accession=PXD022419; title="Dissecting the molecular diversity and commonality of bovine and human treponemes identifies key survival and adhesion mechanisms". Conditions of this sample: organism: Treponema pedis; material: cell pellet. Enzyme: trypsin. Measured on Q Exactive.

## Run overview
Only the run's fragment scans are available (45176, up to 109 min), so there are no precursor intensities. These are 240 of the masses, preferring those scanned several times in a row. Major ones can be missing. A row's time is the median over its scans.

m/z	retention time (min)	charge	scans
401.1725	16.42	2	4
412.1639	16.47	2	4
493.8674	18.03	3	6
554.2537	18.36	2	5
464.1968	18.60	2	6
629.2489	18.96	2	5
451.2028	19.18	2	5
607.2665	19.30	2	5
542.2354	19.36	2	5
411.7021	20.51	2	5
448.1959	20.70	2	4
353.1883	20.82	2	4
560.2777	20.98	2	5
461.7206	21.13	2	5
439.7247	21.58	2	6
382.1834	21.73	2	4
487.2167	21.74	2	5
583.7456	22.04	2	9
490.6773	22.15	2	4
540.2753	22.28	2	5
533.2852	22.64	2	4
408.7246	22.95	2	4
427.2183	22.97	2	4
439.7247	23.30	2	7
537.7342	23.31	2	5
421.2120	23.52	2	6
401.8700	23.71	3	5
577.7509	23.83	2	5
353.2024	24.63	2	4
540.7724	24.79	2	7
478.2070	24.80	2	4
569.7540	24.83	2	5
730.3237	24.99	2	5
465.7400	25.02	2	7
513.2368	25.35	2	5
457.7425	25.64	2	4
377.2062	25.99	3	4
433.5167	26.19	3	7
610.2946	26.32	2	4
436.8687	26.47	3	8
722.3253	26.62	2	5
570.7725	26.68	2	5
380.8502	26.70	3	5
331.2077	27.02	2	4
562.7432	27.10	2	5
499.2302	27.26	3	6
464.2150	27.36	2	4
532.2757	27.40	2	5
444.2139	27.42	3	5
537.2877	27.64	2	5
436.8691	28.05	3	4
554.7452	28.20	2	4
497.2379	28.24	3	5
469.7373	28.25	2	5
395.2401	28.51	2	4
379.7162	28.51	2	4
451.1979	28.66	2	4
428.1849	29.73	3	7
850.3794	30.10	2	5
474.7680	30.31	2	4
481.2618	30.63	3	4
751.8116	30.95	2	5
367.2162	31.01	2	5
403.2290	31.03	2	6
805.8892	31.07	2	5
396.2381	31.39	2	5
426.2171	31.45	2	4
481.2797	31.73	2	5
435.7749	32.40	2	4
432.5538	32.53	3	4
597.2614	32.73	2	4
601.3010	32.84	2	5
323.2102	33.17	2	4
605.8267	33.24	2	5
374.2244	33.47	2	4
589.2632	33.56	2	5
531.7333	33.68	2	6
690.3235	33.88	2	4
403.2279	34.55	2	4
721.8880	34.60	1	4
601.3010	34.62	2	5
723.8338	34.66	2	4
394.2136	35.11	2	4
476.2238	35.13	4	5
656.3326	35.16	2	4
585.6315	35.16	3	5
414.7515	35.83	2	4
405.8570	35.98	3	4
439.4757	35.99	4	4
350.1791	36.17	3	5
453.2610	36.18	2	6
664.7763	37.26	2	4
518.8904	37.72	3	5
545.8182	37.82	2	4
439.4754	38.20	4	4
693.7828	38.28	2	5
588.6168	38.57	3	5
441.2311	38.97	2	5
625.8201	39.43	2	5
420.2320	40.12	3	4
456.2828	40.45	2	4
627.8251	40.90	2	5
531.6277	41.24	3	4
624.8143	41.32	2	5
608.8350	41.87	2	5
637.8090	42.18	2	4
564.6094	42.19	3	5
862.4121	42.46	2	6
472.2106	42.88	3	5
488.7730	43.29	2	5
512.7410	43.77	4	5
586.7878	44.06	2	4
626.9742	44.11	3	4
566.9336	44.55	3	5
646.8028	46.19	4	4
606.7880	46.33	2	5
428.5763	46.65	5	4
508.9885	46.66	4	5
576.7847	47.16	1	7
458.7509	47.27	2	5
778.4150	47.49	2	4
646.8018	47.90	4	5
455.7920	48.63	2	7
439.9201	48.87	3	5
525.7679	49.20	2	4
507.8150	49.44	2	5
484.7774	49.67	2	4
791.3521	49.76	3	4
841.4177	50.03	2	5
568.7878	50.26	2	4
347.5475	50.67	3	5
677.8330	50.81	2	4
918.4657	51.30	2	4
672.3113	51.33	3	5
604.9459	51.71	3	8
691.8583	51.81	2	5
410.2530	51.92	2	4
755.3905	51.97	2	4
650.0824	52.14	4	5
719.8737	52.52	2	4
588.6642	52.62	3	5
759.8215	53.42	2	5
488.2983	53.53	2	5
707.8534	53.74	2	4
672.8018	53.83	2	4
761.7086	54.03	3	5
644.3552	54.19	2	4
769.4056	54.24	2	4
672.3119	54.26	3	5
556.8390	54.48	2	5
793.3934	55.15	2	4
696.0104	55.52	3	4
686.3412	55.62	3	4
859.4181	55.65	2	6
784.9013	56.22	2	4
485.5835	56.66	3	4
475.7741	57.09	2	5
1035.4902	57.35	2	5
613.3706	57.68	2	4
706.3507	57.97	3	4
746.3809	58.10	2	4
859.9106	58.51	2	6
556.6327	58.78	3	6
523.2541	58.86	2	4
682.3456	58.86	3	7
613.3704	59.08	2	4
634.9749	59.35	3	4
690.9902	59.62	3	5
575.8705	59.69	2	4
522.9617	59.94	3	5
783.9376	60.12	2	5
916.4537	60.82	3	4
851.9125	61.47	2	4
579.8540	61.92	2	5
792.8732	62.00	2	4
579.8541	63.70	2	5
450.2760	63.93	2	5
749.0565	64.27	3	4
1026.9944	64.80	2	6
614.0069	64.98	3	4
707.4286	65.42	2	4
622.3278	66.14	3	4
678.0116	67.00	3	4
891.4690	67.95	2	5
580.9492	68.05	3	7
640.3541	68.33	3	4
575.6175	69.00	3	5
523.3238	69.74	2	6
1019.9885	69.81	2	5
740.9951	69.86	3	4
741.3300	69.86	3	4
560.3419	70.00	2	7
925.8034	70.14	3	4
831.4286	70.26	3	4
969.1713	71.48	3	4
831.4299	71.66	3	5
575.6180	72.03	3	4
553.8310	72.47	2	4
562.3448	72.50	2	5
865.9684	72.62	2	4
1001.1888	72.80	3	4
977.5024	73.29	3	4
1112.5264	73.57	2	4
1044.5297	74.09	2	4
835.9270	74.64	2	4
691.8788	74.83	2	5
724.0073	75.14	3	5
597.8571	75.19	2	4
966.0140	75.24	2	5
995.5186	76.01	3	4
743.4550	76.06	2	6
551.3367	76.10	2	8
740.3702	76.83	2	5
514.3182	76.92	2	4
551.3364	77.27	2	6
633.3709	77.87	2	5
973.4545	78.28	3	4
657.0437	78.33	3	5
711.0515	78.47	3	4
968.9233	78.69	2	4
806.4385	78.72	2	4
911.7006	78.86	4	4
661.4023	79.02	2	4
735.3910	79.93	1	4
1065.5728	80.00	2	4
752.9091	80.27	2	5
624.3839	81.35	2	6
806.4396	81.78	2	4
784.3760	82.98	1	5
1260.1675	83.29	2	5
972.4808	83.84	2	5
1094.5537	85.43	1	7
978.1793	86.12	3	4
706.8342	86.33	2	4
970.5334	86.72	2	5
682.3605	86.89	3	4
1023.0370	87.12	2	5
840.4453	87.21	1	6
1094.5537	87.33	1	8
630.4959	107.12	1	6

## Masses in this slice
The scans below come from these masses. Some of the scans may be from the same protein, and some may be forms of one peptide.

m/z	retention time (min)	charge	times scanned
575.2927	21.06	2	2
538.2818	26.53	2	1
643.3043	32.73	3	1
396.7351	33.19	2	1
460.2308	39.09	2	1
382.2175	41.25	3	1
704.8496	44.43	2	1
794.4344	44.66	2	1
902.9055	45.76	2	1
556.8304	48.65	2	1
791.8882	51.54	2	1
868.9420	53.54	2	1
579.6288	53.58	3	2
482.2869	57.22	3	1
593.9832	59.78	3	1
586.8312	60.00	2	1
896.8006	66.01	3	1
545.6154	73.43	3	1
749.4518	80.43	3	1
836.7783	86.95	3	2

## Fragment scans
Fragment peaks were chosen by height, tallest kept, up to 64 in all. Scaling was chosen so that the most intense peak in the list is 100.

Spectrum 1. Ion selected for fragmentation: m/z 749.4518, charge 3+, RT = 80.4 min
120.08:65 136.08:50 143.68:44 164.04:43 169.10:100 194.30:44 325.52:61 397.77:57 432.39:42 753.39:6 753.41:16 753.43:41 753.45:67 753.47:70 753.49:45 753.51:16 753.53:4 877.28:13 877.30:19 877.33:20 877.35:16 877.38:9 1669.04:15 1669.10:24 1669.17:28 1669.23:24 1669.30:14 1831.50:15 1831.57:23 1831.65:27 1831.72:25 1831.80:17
Labelled peaks: no ion series assigned
Sequence: no reliable match

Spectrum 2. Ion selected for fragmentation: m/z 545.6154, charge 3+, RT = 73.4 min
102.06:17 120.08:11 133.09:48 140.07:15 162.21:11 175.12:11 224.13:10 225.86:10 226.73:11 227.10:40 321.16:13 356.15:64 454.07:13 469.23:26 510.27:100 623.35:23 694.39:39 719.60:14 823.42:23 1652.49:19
Labelled peaks:
mz,ion
175.12,y1 +R
510.27,y4 +TAY
623.35,y5 +I
694.39,y6 +A
823.42,y7 +E
321.16,y2-NH3
102.06,a1
227.10,int. PE
356.15,int. PEE
469.23,int. PEEL
Sequence: ETPEELLEAITAYR
Match confidence: fairly high
Lower-ranked matches: n/a
From: Flagellar protein-like protein (TPE_0608, S6A828, Treponema pedis)

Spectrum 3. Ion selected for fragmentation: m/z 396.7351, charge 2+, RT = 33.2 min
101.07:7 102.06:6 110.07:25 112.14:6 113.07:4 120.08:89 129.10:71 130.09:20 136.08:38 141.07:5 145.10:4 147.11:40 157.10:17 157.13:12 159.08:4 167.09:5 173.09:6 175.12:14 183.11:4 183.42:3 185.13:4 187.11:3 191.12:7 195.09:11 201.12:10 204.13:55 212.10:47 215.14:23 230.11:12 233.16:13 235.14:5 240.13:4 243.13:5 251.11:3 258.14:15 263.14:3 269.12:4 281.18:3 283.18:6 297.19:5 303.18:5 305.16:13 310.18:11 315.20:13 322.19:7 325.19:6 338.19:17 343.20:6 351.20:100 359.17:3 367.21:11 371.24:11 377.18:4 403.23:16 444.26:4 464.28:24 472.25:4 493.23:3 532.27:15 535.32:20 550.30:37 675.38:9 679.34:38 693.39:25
Labelled peaks:
mz,ion
147.11,y1 +K
204.13,y2 +G
351.20,y3 +F
464.28,y4 +I
535.32,y5 +A
693.39,y7 +GT
157.10,b2 +VG
258.14,b3 +T
130.09,y1-NH3
187.11,y2-NH3
310.18,y6-NH3 2+
675.38,y7-H2O
338.19,y7-H2O 2+
240.13,b3-H2O
129.10,a2
141.07,int. GT-H2O
145.10,int. TA-CO
157.13,int. AI-CO
159.08,int. GT
173.09,int. TA
185.13,int. AI
212.10,int. GTA-H2O
230.11,int. GTA
343.20,int. GTAI
120.08,imm(F)
Sequence: VGTAIFGK
Match confidence: high
Lower-ranked matches: n/a
From: Pyridoxal phosphate homeostasis protein (TPE_0398, S6A7Y5, Treponema pedis)

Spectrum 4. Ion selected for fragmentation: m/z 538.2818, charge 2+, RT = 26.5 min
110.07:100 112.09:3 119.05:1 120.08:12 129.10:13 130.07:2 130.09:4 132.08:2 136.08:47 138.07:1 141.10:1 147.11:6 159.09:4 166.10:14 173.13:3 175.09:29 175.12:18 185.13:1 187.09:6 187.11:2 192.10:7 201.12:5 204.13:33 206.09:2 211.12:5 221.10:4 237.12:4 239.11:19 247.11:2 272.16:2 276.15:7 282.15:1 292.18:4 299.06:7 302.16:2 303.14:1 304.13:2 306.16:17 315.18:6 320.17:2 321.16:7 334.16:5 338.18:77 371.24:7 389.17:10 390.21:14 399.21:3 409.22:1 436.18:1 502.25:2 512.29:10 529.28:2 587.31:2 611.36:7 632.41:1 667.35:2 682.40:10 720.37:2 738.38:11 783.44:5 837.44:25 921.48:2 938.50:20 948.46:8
Labelled peaks:
mz,ion
175.12,y1 +R
667.35,y5
837.44,y7 +VA
938.50,y8 +T
239.11,b2 +HT
338.18,b3 +V
409.22,b4 +A
738.38,b7 +ITD
321.16,y2-NH3
436.18,y3-NH3
921.48,y8-NH3
221.10,b2-H2O
320.17,b3-H2O
720.37,b7-H2O
211.12,a2
529.28,precursor-H2O 2+
173.13,int. TV-CO
185.13,int. AI
201.12,int. TV
272.16,int. TVA
110.07,imm(H)
112.09,imm(R-NH3)
136.08,imm(Y)
Sequence: HTVAITDYR
Match confidence: high
Lower-ranked matches: n/a
From: Citrate lyase alpha chain (citF, S5ZWB6, Treponema pedis)

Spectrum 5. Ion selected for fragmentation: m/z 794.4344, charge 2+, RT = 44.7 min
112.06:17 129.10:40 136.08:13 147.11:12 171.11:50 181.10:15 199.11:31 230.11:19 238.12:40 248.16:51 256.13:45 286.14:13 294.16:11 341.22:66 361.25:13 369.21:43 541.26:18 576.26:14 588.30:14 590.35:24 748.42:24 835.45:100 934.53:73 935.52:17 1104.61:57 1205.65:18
Labelled peaks:
mz,ion
147.11,y1 +K
248.16,y2 +T
361.25,y3 +I
590.35,y5 +TQ
748.42,y7 +GT
835.45,y8 +S
934.53,y9 +V
1104.61,y11 +GI
1205.65,y12 +T
171.11,b2 +IG
286.14,b3 +D
541.26,b6 +PTG
129.10,y1-H2O
181.10,int. PT-H2O
199.11,int. PT
230.11,int. TQ
238.12,int. PTG-H2O
256.13,int. PTG
369.21,int. PTGI
Sequence: IGDPTGIVSGTTQITK
Match confidence: high
Lower-ranked matches: n/a
From: Citrate lyase alpha chain (citF, S5ZWB6, Treponema pedis)

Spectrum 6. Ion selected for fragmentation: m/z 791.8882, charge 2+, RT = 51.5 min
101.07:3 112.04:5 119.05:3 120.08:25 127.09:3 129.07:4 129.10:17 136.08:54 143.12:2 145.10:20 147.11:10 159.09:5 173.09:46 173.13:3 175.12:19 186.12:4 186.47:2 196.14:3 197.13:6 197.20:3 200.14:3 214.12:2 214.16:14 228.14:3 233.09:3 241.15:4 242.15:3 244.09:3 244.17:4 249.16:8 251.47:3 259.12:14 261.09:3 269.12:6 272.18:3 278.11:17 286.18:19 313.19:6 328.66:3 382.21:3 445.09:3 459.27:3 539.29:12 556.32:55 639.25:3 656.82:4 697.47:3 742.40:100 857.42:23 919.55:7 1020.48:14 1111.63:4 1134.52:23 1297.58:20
Labelled peaks:
mz,ion
175.12,y1 +R
459.27,y4 +GNI
556.32,y5 +P
742.40,y6 +W
857.42,y7 +D
1020.48,y8 +Y
1134.52,y9 +N
1297.58,y10 +Y
173.09,b2 +TA
286.18,b3 +I
539.29,y5-NH3
145.10,a2
200.14,int. NI-CO
228.14,int. NI
269.12,int. PGN
278.11,int. YN
382.21,int. PGNI
136.08,imm(Y)
159.09,imm(W)
Sequence: TAIYNYDWPGNIR
Match confidence: high
Lower-ranked matches: n/a
From: Sigma-54 dependent transcriptional regulator/response regulator (TPE_2216, S5ZWD4, Treponema pedis)

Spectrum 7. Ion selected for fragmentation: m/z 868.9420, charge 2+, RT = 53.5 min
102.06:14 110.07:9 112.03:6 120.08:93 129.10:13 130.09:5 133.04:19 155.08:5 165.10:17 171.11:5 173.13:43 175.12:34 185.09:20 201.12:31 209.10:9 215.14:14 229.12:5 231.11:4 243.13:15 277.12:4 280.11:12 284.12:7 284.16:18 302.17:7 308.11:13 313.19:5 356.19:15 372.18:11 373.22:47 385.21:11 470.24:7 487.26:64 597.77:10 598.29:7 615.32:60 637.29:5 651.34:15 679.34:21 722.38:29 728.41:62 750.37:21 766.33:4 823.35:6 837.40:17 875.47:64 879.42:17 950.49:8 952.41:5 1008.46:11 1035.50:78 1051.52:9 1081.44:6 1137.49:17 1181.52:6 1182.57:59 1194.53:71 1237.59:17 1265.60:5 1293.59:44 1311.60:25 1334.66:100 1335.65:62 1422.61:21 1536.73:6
Labelled peaks:
mz,ion
175.12,y1 +R
651.34,y5
722.38,y6 +A
837.40,y7 +D
950.49,y8 +I
1237.59,y11 +GET
1334.66,y12 +P
1536.73,y14 +TT
201.12,b2 +TV
302.17,b3 +T
284.16,b3-H2O
385.21,b4-H2O
173.13,a2
284.12,int. PGE
102.06,imm(E)
120.08,imm(F)
Sequence: TVTTPGETIDAFVTER
Match confidence: high
Lower-ranked matches: n/a
From: Citrate lyase alpha chain (citF, S5ZWB6, Treponema pedis)
Another precursor seems to contribute: IEEVAHAEEEGVEFC[+57.0215]FLQNPTR, 3+, precursor 868.74. Ions: b2 243.13, b3 372.18, y3 373.22, y4 487.26, y5 615.32, b6 679.34, y6 728.41, y7 875.47, b8 879.42, b9 1008.46, y8 1035.50, y9 1182.57, b11 1194.53, b12 1293.59

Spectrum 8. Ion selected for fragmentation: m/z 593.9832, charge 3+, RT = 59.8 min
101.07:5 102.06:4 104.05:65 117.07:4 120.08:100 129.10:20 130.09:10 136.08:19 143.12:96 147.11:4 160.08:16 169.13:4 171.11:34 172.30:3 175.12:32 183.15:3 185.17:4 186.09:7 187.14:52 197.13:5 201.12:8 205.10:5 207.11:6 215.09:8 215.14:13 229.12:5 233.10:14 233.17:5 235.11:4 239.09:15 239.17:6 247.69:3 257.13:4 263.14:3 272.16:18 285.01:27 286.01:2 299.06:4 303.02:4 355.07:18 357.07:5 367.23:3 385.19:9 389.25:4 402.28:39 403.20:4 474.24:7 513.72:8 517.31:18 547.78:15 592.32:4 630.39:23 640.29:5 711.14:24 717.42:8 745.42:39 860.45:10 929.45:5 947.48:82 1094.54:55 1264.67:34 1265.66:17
Labelled peaks:
mz,ion
175.12,y1 +R
402.28,y3 +KV
517.31,y4 +D
630.39,y5 +I
745.42,y6 +D
860.45,y7 +D
947.48,y8 +S
474.24,y8 2+
1094.54,y9 +F
547.78,y9 2+
171.11,b2 +GL
403.20,b4 +MT
385.19,b4-H2O
143.12,a2
187.14,int. TI-CO
197.13,int. TI-H2O
201.12,int. DI-CO
205.10,int. MT-CO
207.11,int. FS-CO
215.09,int. MT-H2O
215.14,int. TI
229.12,int. DI
233.10,int. MT
235.11,int. FS
272.16,int. TIG
104.05,imm(M)
120.08,imm(F)
Sequence: GLMTIGLFSDDIDKVR
Match confidence: high
Lower-ranked matches: n/a
From: Pyridoxal phosphate homeostasis protein (TPE_0398, S6A7Y5, Treponema pedis)

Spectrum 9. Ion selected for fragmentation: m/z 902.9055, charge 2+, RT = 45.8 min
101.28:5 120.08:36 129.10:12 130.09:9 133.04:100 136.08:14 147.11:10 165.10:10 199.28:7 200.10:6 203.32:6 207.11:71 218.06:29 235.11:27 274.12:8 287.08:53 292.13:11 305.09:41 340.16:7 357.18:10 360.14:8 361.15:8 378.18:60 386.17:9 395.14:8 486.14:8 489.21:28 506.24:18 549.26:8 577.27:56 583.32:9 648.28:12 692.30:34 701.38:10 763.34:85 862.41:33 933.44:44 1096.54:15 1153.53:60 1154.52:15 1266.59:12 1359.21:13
Labelled peaks:
mz,ion
147.11,y1 +K
378.18,y3 +C[+57.0215]A
506.24,y4 +Q
577.27,y5 +A
692.30,y6 +D
763.34,y7 +A
862.41,y8 +V
933.44,y9 +A
1153.53,y11 +GY
1266.59,y12 +L
235.11,b2 +SF
395.14,b3 +C[+57.0215]
129.10,y1-H2O
130.09,y1-NH3
361.15,y3-NH3
489.21,y4-NH3
207.11,a2
200.10,int. AQ
218.06,int. C[+57.0215]G
287.08,int. C[+57.0215]GS-H2O
292.13,int. GYA
305.09,int. C[+57.0215]GS
357.18,int. AVAD
360.14,int. AQC[+57.0215]
386.17,int. ADAQ
120.08,imm(F)
133.04,imm(C(cam))
136.08,imm(Y)
Sequence: SFC[+57.0215]GSLGYAVADAQC[+57.0215]AK
Match confidence: high
Lower-ranked matches: n/a
From: Citrate lyase alpha chain (citF, S5ZWB6, Treponema pedis)

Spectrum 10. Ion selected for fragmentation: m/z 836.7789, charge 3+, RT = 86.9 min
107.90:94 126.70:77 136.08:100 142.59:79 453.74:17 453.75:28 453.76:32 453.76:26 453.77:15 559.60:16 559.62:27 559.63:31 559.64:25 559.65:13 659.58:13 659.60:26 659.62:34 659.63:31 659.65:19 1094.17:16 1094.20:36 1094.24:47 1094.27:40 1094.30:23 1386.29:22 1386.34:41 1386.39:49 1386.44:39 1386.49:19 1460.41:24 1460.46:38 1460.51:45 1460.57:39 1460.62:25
Labelled peaks: no ion series assigned
Sequence: unknown

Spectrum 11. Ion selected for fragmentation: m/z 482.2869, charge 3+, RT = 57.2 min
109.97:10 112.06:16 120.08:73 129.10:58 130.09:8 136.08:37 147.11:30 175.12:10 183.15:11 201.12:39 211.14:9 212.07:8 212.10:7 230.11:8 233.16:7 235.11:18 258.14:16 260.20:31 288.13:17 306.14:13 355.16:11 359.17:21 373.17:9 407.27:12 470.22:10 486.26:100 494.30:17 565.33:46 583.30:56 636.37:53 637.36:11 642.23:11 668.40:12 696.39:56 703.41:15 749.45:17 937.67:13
Labelled peaks:
mz,ion
147.11,y1 +K
260.20,y2 +I
407.27,y3 +F
494.30,y4 +S
565.33,y5 +A
636.37,y6 +A
749.45,y7 +L
258.14,b2 +KE
373.17,b3 +D
486.26,b4 +I
583.30,b5 +P
696.39,b6 +L
129.10,y1-H2O
130.09,y1-NH3
355.16,b3-H2O
668.40,a6
183.15,int. IP-CO
211.14,int. IP
212.10,int. AAS-H2O
230.11,int. AAS
235.11,int. SF
288.13,int. ASF-H2O
306.14,int. ASF
120.08,imm(F)
Sequence: KEDIPLLAASFIK
Match confidence: high
Lower-ranked matches: n/a
From: Sigma-54 dependent transcriptional regulator/response regulator (TPE_2216, S5ZWD4, Treponema pedis)

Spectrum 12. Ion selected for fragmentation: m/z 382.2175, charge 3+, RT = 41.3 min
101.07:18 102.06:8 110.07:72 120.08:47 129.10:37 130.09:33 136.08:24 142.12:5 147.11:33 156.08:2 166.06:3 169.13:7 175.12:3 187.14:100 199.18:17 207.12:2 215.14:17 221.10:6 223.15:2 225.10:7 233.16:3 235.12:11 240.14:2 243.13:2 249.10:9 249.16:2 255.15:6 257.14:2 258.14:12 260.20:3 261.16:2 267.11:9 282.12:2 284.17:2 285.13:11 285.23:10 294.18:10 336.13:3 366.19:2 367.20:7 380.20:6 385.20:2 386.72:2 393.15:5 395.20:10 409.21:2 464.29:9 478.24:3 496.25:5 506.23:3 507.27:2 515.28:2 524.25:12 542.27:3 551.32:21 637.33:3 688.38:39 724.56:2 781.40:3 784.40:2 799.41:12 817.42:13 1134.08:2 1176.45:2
Labelled peaks:
mz,ion
147.11,y1 +K
294.18,y2 +F
464.29,y4 +GL
551.32,y5 +S
688.38,y6 +H
817.42,y7 +E
409.21,y7 2+
215.14,b2 +TL
129.10,y1-H2O
130.09,y1-NH3
799.41,y7-H2O
187.14,a2
225.10,int. HS
233.16,int. LF-CO
240.14,int. SGL-H2O
243.13,int. IE
249.10,int. EH-H2O
258.14,int. SGL
261.16,int. LF
267.11,int. EH
282.12,int. HSG
395.20,int. HSGL
102.06,imm(E)
110.07,imm(H)
120.08,imm(F)
Sequence: TLIEHSGLFK
Match confidence: high
Lower-ranked matches: n/a
From: Citrate lyase alpha chain (citF, S5ZWB6, Treponema pedis)

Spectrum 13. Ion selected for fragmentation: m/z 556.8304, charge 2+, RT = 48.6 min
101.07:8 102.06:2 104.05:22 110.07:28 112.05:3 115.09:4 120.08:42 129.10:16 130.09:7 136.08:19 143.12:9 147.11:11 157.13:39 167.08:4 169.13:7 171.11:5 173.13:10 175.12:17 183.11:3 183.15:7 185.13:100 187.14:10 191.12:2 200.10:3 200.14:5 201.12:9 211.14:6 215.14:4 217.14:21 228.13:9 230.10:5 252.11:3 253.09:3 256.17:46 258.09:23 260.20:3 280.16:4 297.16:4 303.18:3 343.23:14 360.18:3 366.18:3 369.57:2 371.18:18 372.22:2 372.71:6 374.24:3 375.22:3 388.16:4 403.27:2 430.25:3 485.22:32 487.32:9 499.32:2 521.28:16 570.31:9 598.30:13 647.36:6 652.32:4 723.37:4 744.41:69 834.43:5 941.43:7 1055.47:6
Labelled peaks:
mz,ion
147.11,y1 +K
260.20,y2 +I
374.24,y3 +N
487.32,y4 +L
647.36,y5 +C[+57.0215]
744.41,y6 +P
372.71,y6 2+
185.13,b2 +IA
256.17,b3 +A
129.10,y1-H2O
130.09,y1-NH3
157.13,a2
371.18,int. LPC[+57.0215]
388.16,int. C[+57.0215]LN
485.22,int. PC[+57.0215]LN
598.30,int. PC[+57.0215]LNI
Sequence: IAALPC[+57.0215]LNIK
Match confidence: high
Lower-ranked matches: n/a
From: Pyridoxal phosphate homeostasis protein (TPE_0398, S6A7Y5, Treponema pedis)

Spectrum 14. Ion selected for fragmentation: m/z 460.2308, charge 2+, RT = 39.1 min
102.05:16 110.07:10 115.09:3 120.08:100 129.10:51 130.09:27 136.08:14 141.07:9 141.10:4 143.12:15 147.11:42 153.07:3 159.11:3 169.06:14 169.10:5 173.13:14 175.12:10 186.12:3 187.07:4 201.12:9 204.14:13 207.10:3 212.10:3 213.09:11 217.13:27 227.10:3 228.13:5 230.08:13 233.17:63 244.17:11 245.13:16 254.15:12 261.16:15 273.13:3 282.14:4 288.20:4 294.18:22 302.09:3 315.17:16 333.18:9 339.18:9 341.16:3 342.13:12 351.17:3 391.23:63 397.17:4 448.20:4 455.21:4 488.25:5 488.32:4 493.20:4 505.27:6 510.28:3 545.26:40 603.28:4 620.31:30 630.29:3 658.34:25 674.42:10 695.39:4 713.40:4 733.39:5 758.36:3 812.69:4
Labelled peaks:
mz,ion
147.11,y1 +K
294.18,y2 +F
391.23,y3 +P
505.27,y4 +N
620.31,y5 +D
733.39,y6 +L
187.07,b2 +EG
129.10,y1-H2O
130.09,y1-NH3
488.25,y4-NH3
603.28,y5-NH3
169.06,b2-H2O
282.14,b3-H2O
397.17,b4-H2O
102.05,a1
120.08,imm(F)
Sequence: EGLDNPFK
Match confidence: high
Lower-ranked matches: n/a
From: Citrate lyase alpha chain (citF, S5ZWB6, Treponema pedis)

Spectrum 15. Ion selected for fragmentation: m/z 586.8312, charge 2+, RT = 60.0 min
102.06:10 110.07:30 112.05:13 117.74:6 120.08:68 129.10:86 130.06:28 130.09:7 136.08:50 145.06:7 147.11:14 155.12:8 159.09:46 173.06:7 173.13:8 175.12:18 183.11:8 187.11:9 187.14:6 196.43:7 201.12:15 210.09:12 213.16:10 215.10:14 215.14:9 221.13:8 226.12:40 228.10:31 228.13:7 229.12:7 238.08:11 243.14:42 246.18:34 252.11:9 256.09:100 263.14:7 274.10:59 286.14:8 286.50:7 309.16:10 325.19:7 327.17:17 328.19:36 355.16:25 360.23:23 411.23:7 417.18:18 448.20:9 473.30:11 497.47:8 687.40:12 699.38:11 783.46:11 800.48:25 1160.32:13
Labelled peaks:
mz,ion
246.18,y2 +KV
360.23,y3 +N
473.30,y4 +I
687.40,y6 +DV
800.48,y7 +L
173.06,b2 +DG
274.10,b3 +T
783.46,y7-NH3
256.09,b3-H2O
355.16,b4-H2O
145.06,a2
328.19,int. VLD
Sequence: DGTVLDVINKV
Match confidence: high
Lower-ranked matches: n/a
From: Citrate lyase alpha chain (citF, S5ZWB6, Treponema pedis)

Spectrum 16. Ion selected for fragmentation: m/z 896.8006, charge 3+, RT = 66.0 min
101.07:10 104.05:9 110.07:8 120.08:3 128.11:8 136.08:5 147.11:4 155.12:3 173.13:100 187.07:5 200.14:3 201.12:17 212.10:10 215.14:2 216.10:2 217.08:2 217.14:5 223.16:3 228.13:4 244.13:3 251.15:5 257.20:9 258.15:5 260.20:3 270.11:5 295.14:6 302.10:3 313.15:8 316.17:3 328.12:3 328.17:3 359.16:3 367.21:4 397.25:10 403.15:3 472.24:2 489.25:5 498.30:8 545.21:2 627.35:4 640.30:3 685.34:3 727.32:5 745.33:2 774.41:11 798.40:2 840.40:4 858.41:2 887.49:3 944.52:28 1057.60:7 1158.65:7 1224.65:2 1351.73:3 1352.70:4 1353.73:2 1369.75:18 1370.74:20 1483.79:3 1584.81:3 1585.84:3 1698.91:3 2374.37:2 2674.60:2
Labelled peaks: no ion series assigned
Sequence: no reliable match
Some peaks fit a peptide that may have been co-isolated: TVGEDTAALMLTNPNTLGLFETHIK, 3+, precursor 896.13. Ions: y1 147.11, b2 201.12, b3 258.15, y2 260.20, y3 397.25, y4 498.30, y5 627.35, b8 745.33, y6 774.41, y7 887.49, y8 944.52, y9 1057.60, y10 1158.65, y12 1369.75, y13 1483.79

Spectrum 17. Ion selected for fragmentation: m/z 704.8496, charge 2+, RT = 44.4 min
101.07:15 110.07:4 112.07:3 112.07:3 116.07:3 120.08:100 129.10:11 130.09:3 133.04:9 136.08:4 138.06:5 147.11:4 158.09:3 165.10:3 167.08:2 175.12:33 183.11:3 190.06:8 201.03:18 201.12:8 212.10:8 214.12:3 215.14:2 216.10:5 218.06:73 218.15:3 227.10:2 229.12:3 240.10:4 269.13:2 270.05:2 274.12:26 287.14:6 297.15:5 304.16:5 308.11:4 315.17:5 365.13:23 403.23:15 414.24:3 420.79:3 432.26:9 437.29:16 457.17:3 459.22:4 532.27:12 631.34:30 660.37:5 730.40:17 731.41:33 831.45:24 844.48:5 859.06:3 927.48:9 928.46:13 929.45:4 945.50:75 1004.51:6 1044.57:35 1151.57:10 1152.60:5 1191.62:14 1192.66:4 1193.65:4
Labelled peaks:
mz,ion
175.12,y1 +R
304.16,y2 +E
403.23,y3 +V
532.27,y4 +E
631.34,y5 +V
730.40,y6 +V
831.45,y7 +T
945.50,y8 +N
1044.57,y9 +V
1191.62,y10 +F
218.06,b2 +GC[+57.0215]
365.13,b3 +F
158.09,y1-NH3
287.14,y2-NH3
927.48,y8-H2O
928.46,y8-NH3
190.06,a2
183.11,int. TV-H2O
201.12,int. TV
214.12,int. VN
216.10,int. NT
229.12,int. VE
297.15,int. VNT-H2O
308.11,int. C[+57.0215]F
315.17,int. VNT
414.24,int. VNTV
120.08,imm(F)
133.04,imm(C(cam))
Sequence: GC[+57.0215]FVNTVVEVER
Match confidence: high
Lower-ranked matches: n/a
From: Citrate lyase alpha chain (citF, S5ZWB6, Treponema pedis)

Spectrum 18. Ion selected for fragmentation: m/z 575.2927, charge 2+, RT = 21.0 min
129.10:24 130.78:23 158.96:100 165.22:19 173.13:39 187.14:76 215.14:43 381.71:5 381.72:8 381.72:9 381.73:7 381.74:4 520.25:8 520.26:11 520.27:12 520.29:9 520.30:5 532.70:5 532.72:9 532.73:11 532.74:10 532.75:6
Labelled peaks: no ion series assigned
Sequence: no confident match

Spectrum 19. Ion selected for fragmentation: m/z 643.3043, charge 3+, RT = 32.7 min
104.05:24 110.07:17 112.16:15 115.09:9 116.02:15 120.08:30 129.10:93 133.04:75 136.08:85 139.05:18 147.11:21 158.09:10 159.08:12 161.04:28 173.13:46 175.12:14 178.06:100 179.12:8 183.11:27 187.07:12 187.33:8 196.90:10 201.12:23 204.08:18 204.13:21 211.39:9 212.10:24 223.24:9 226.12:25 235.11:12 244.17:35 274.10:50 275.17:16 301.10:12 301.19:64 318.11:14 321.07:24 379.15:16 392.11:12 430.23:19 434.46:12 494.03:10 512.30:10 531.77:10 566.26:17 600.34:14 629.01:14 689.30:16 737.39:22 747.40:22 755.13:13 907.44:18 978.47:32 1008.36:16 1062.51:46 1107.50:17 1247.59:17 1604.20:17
Labelled peaks:
mz,ion
147.11,y1 +K
204.13,y2 +G
275.17,y3 +A
737.39,y7
531.77,y10 2+ +PNN
201.12,b2 +IS
129.10,y1-H2O
183.11,b2-H2O
173.13,a2
244.17,a3
274.10,int. SAD
318.11,int. ADM
689.30,int. PNNPEH
104.05,imm(M)
110.07,imm(H)
136.08,imm(Y)
Sequence: ISADMYANPNNPEHVAGK
Match confidence: fairly high
Lower-ranked matches: n/a
From: Citrate lyase alpha chain (citF, S5ZWB6, Treponema pedis)
Another precursor seems to contribute: C[+57.0215]C[+57.0215]AADDKEAC[+57.0215]FAVEGPK, 3+, precursor 643.27. Ions: y3 301.19, b2 321.07, b3 392.11, y6 600.34, y7 747.40, y8 907.44, y9 978.47

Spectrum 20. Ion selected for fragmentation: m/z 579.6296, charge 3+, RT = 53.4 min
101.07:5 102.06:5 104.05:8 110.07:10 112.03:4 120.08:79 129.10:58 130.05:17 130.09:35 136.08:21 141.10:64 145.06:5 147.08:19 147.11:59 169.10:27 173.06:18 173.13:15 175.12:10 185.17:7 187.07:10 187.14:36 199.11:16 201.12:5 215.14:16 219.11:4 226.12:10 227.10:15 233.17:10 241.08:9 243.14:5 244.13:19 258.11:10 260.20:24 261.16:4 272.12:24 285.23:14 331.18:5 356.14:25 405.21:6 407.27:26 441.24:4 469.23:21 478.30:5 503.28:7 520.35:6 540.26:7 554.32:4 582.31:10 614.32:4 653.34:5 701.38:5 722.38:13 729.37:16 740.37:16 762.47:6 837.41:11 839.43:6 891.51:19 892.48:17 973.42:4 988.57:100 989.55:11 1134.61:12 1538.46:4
The same neutral mass as scan 7, in a different charge state and at about the same time. The peaks in common include scan 7's b2, y1, y6 and y7.
Labelled peaks:
mz,ion
175.12,y1 +R
405.21,y3 +TE
722.38,y6 +AFV
837.41,y7 +D
201.12,b2 +TV
244.13,y4-NH3 2+
173.13,a2
102.06,imm(E)
120.08,imm(F)
Sequence: TVTTPGETIDAFVTER
Match confidence: fairly high
Lower-ranked matches: n/a
From: Citrate lyase alpha chain (citF, S5ZWB6, Treponema pedis)
Another precursor seems to contribute: DGVLTINKDEAVAFIK, 3+, precursor 578.32. Ions: y1 147.11, b2 173.06, y2 260.20, b3 272.12, y3 407.27, y4 478.30, y8 892.48

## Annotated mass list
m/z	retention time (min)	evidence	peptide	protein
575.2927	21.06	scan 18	unknown	-
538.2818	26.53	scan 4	HTVAITDYR	citF
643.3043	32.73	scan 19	ISADMYANPNNPEHVAGK	citF
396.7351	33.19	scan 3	VGTAIFGK	Pyridoxal phosphate homeostasis protein (S6A7Y5)
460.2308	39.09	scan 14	EGLDNPFK	citF
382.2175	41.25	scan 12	TLIEHSGLFK	citF
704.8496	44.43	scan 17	GC[+57.0215]FVNTVVEVER	citF
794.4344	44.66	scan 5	IGDPTGIVSGTTQITK	citF
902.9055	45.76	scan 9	SFC[+57.0215]GSLGYAVADAQC[+57.0215]AK	citF
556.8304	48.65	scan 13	IAALPC[+57.0215]LNIK	Pyridoxal phosphate homeostasis protein (S6A7Y5)
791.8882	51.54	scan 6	TAIYNYDWPGNIR	Sigma-54 dependent transcriptional regulator/response regulator (S5ZWD4)
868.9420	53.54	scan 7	TVTTPGETIDAFVTER	citF
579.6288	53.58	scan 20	TVTTPGETIDAFVTER	citF
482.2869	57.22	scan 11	KEDIPLLAASFIK	Sigma-54 dependent transcriptional regulator/response regulator (S5ZWD4)
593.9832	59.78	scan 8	GLMTIGLFSDDIDKVR	Pyridoxal phosphate homeostasis protein (S6A7Y5)
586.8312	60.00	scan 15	DGTVLDVINKV	citF
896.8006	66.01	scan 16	unknown	-
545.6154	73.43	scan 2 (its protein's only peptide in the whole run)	ETPEELLEAITAYR	Flagellar protein-like protein (S6A828) (rests on one peptide)
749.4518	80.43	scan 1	unknown	-
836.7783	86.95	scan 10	unknown	-

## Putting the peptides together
- Scans 3, 8 and 13: 3 peptides of Pyridoxal phosphate homeostasis protein (TPE_0398, S6A7Y5, Treponema pedis). These scans cover residues 150-175 and 222-229 of its 246 residues.
- Scans 4, 5, 7, 9, 12, 14, 15, 17, 19 and 20: 9 peptides of Citrate lyase alpha chain (citF, S5ZWB6, Treponema pedis). These scans cover residues 8-15, 173-198, 209-236, 249-258, 336-353, 417-432 and 489-499 of its 499 residues.
- Scans 6 and 11: 2 peptides of Sigma-54 dependent transcriptional regulator/response regulator (TPE_2216, S5ZWD4, Treponema pedis). These scans cover residues 318-330 and 349-361 of its 456 residues.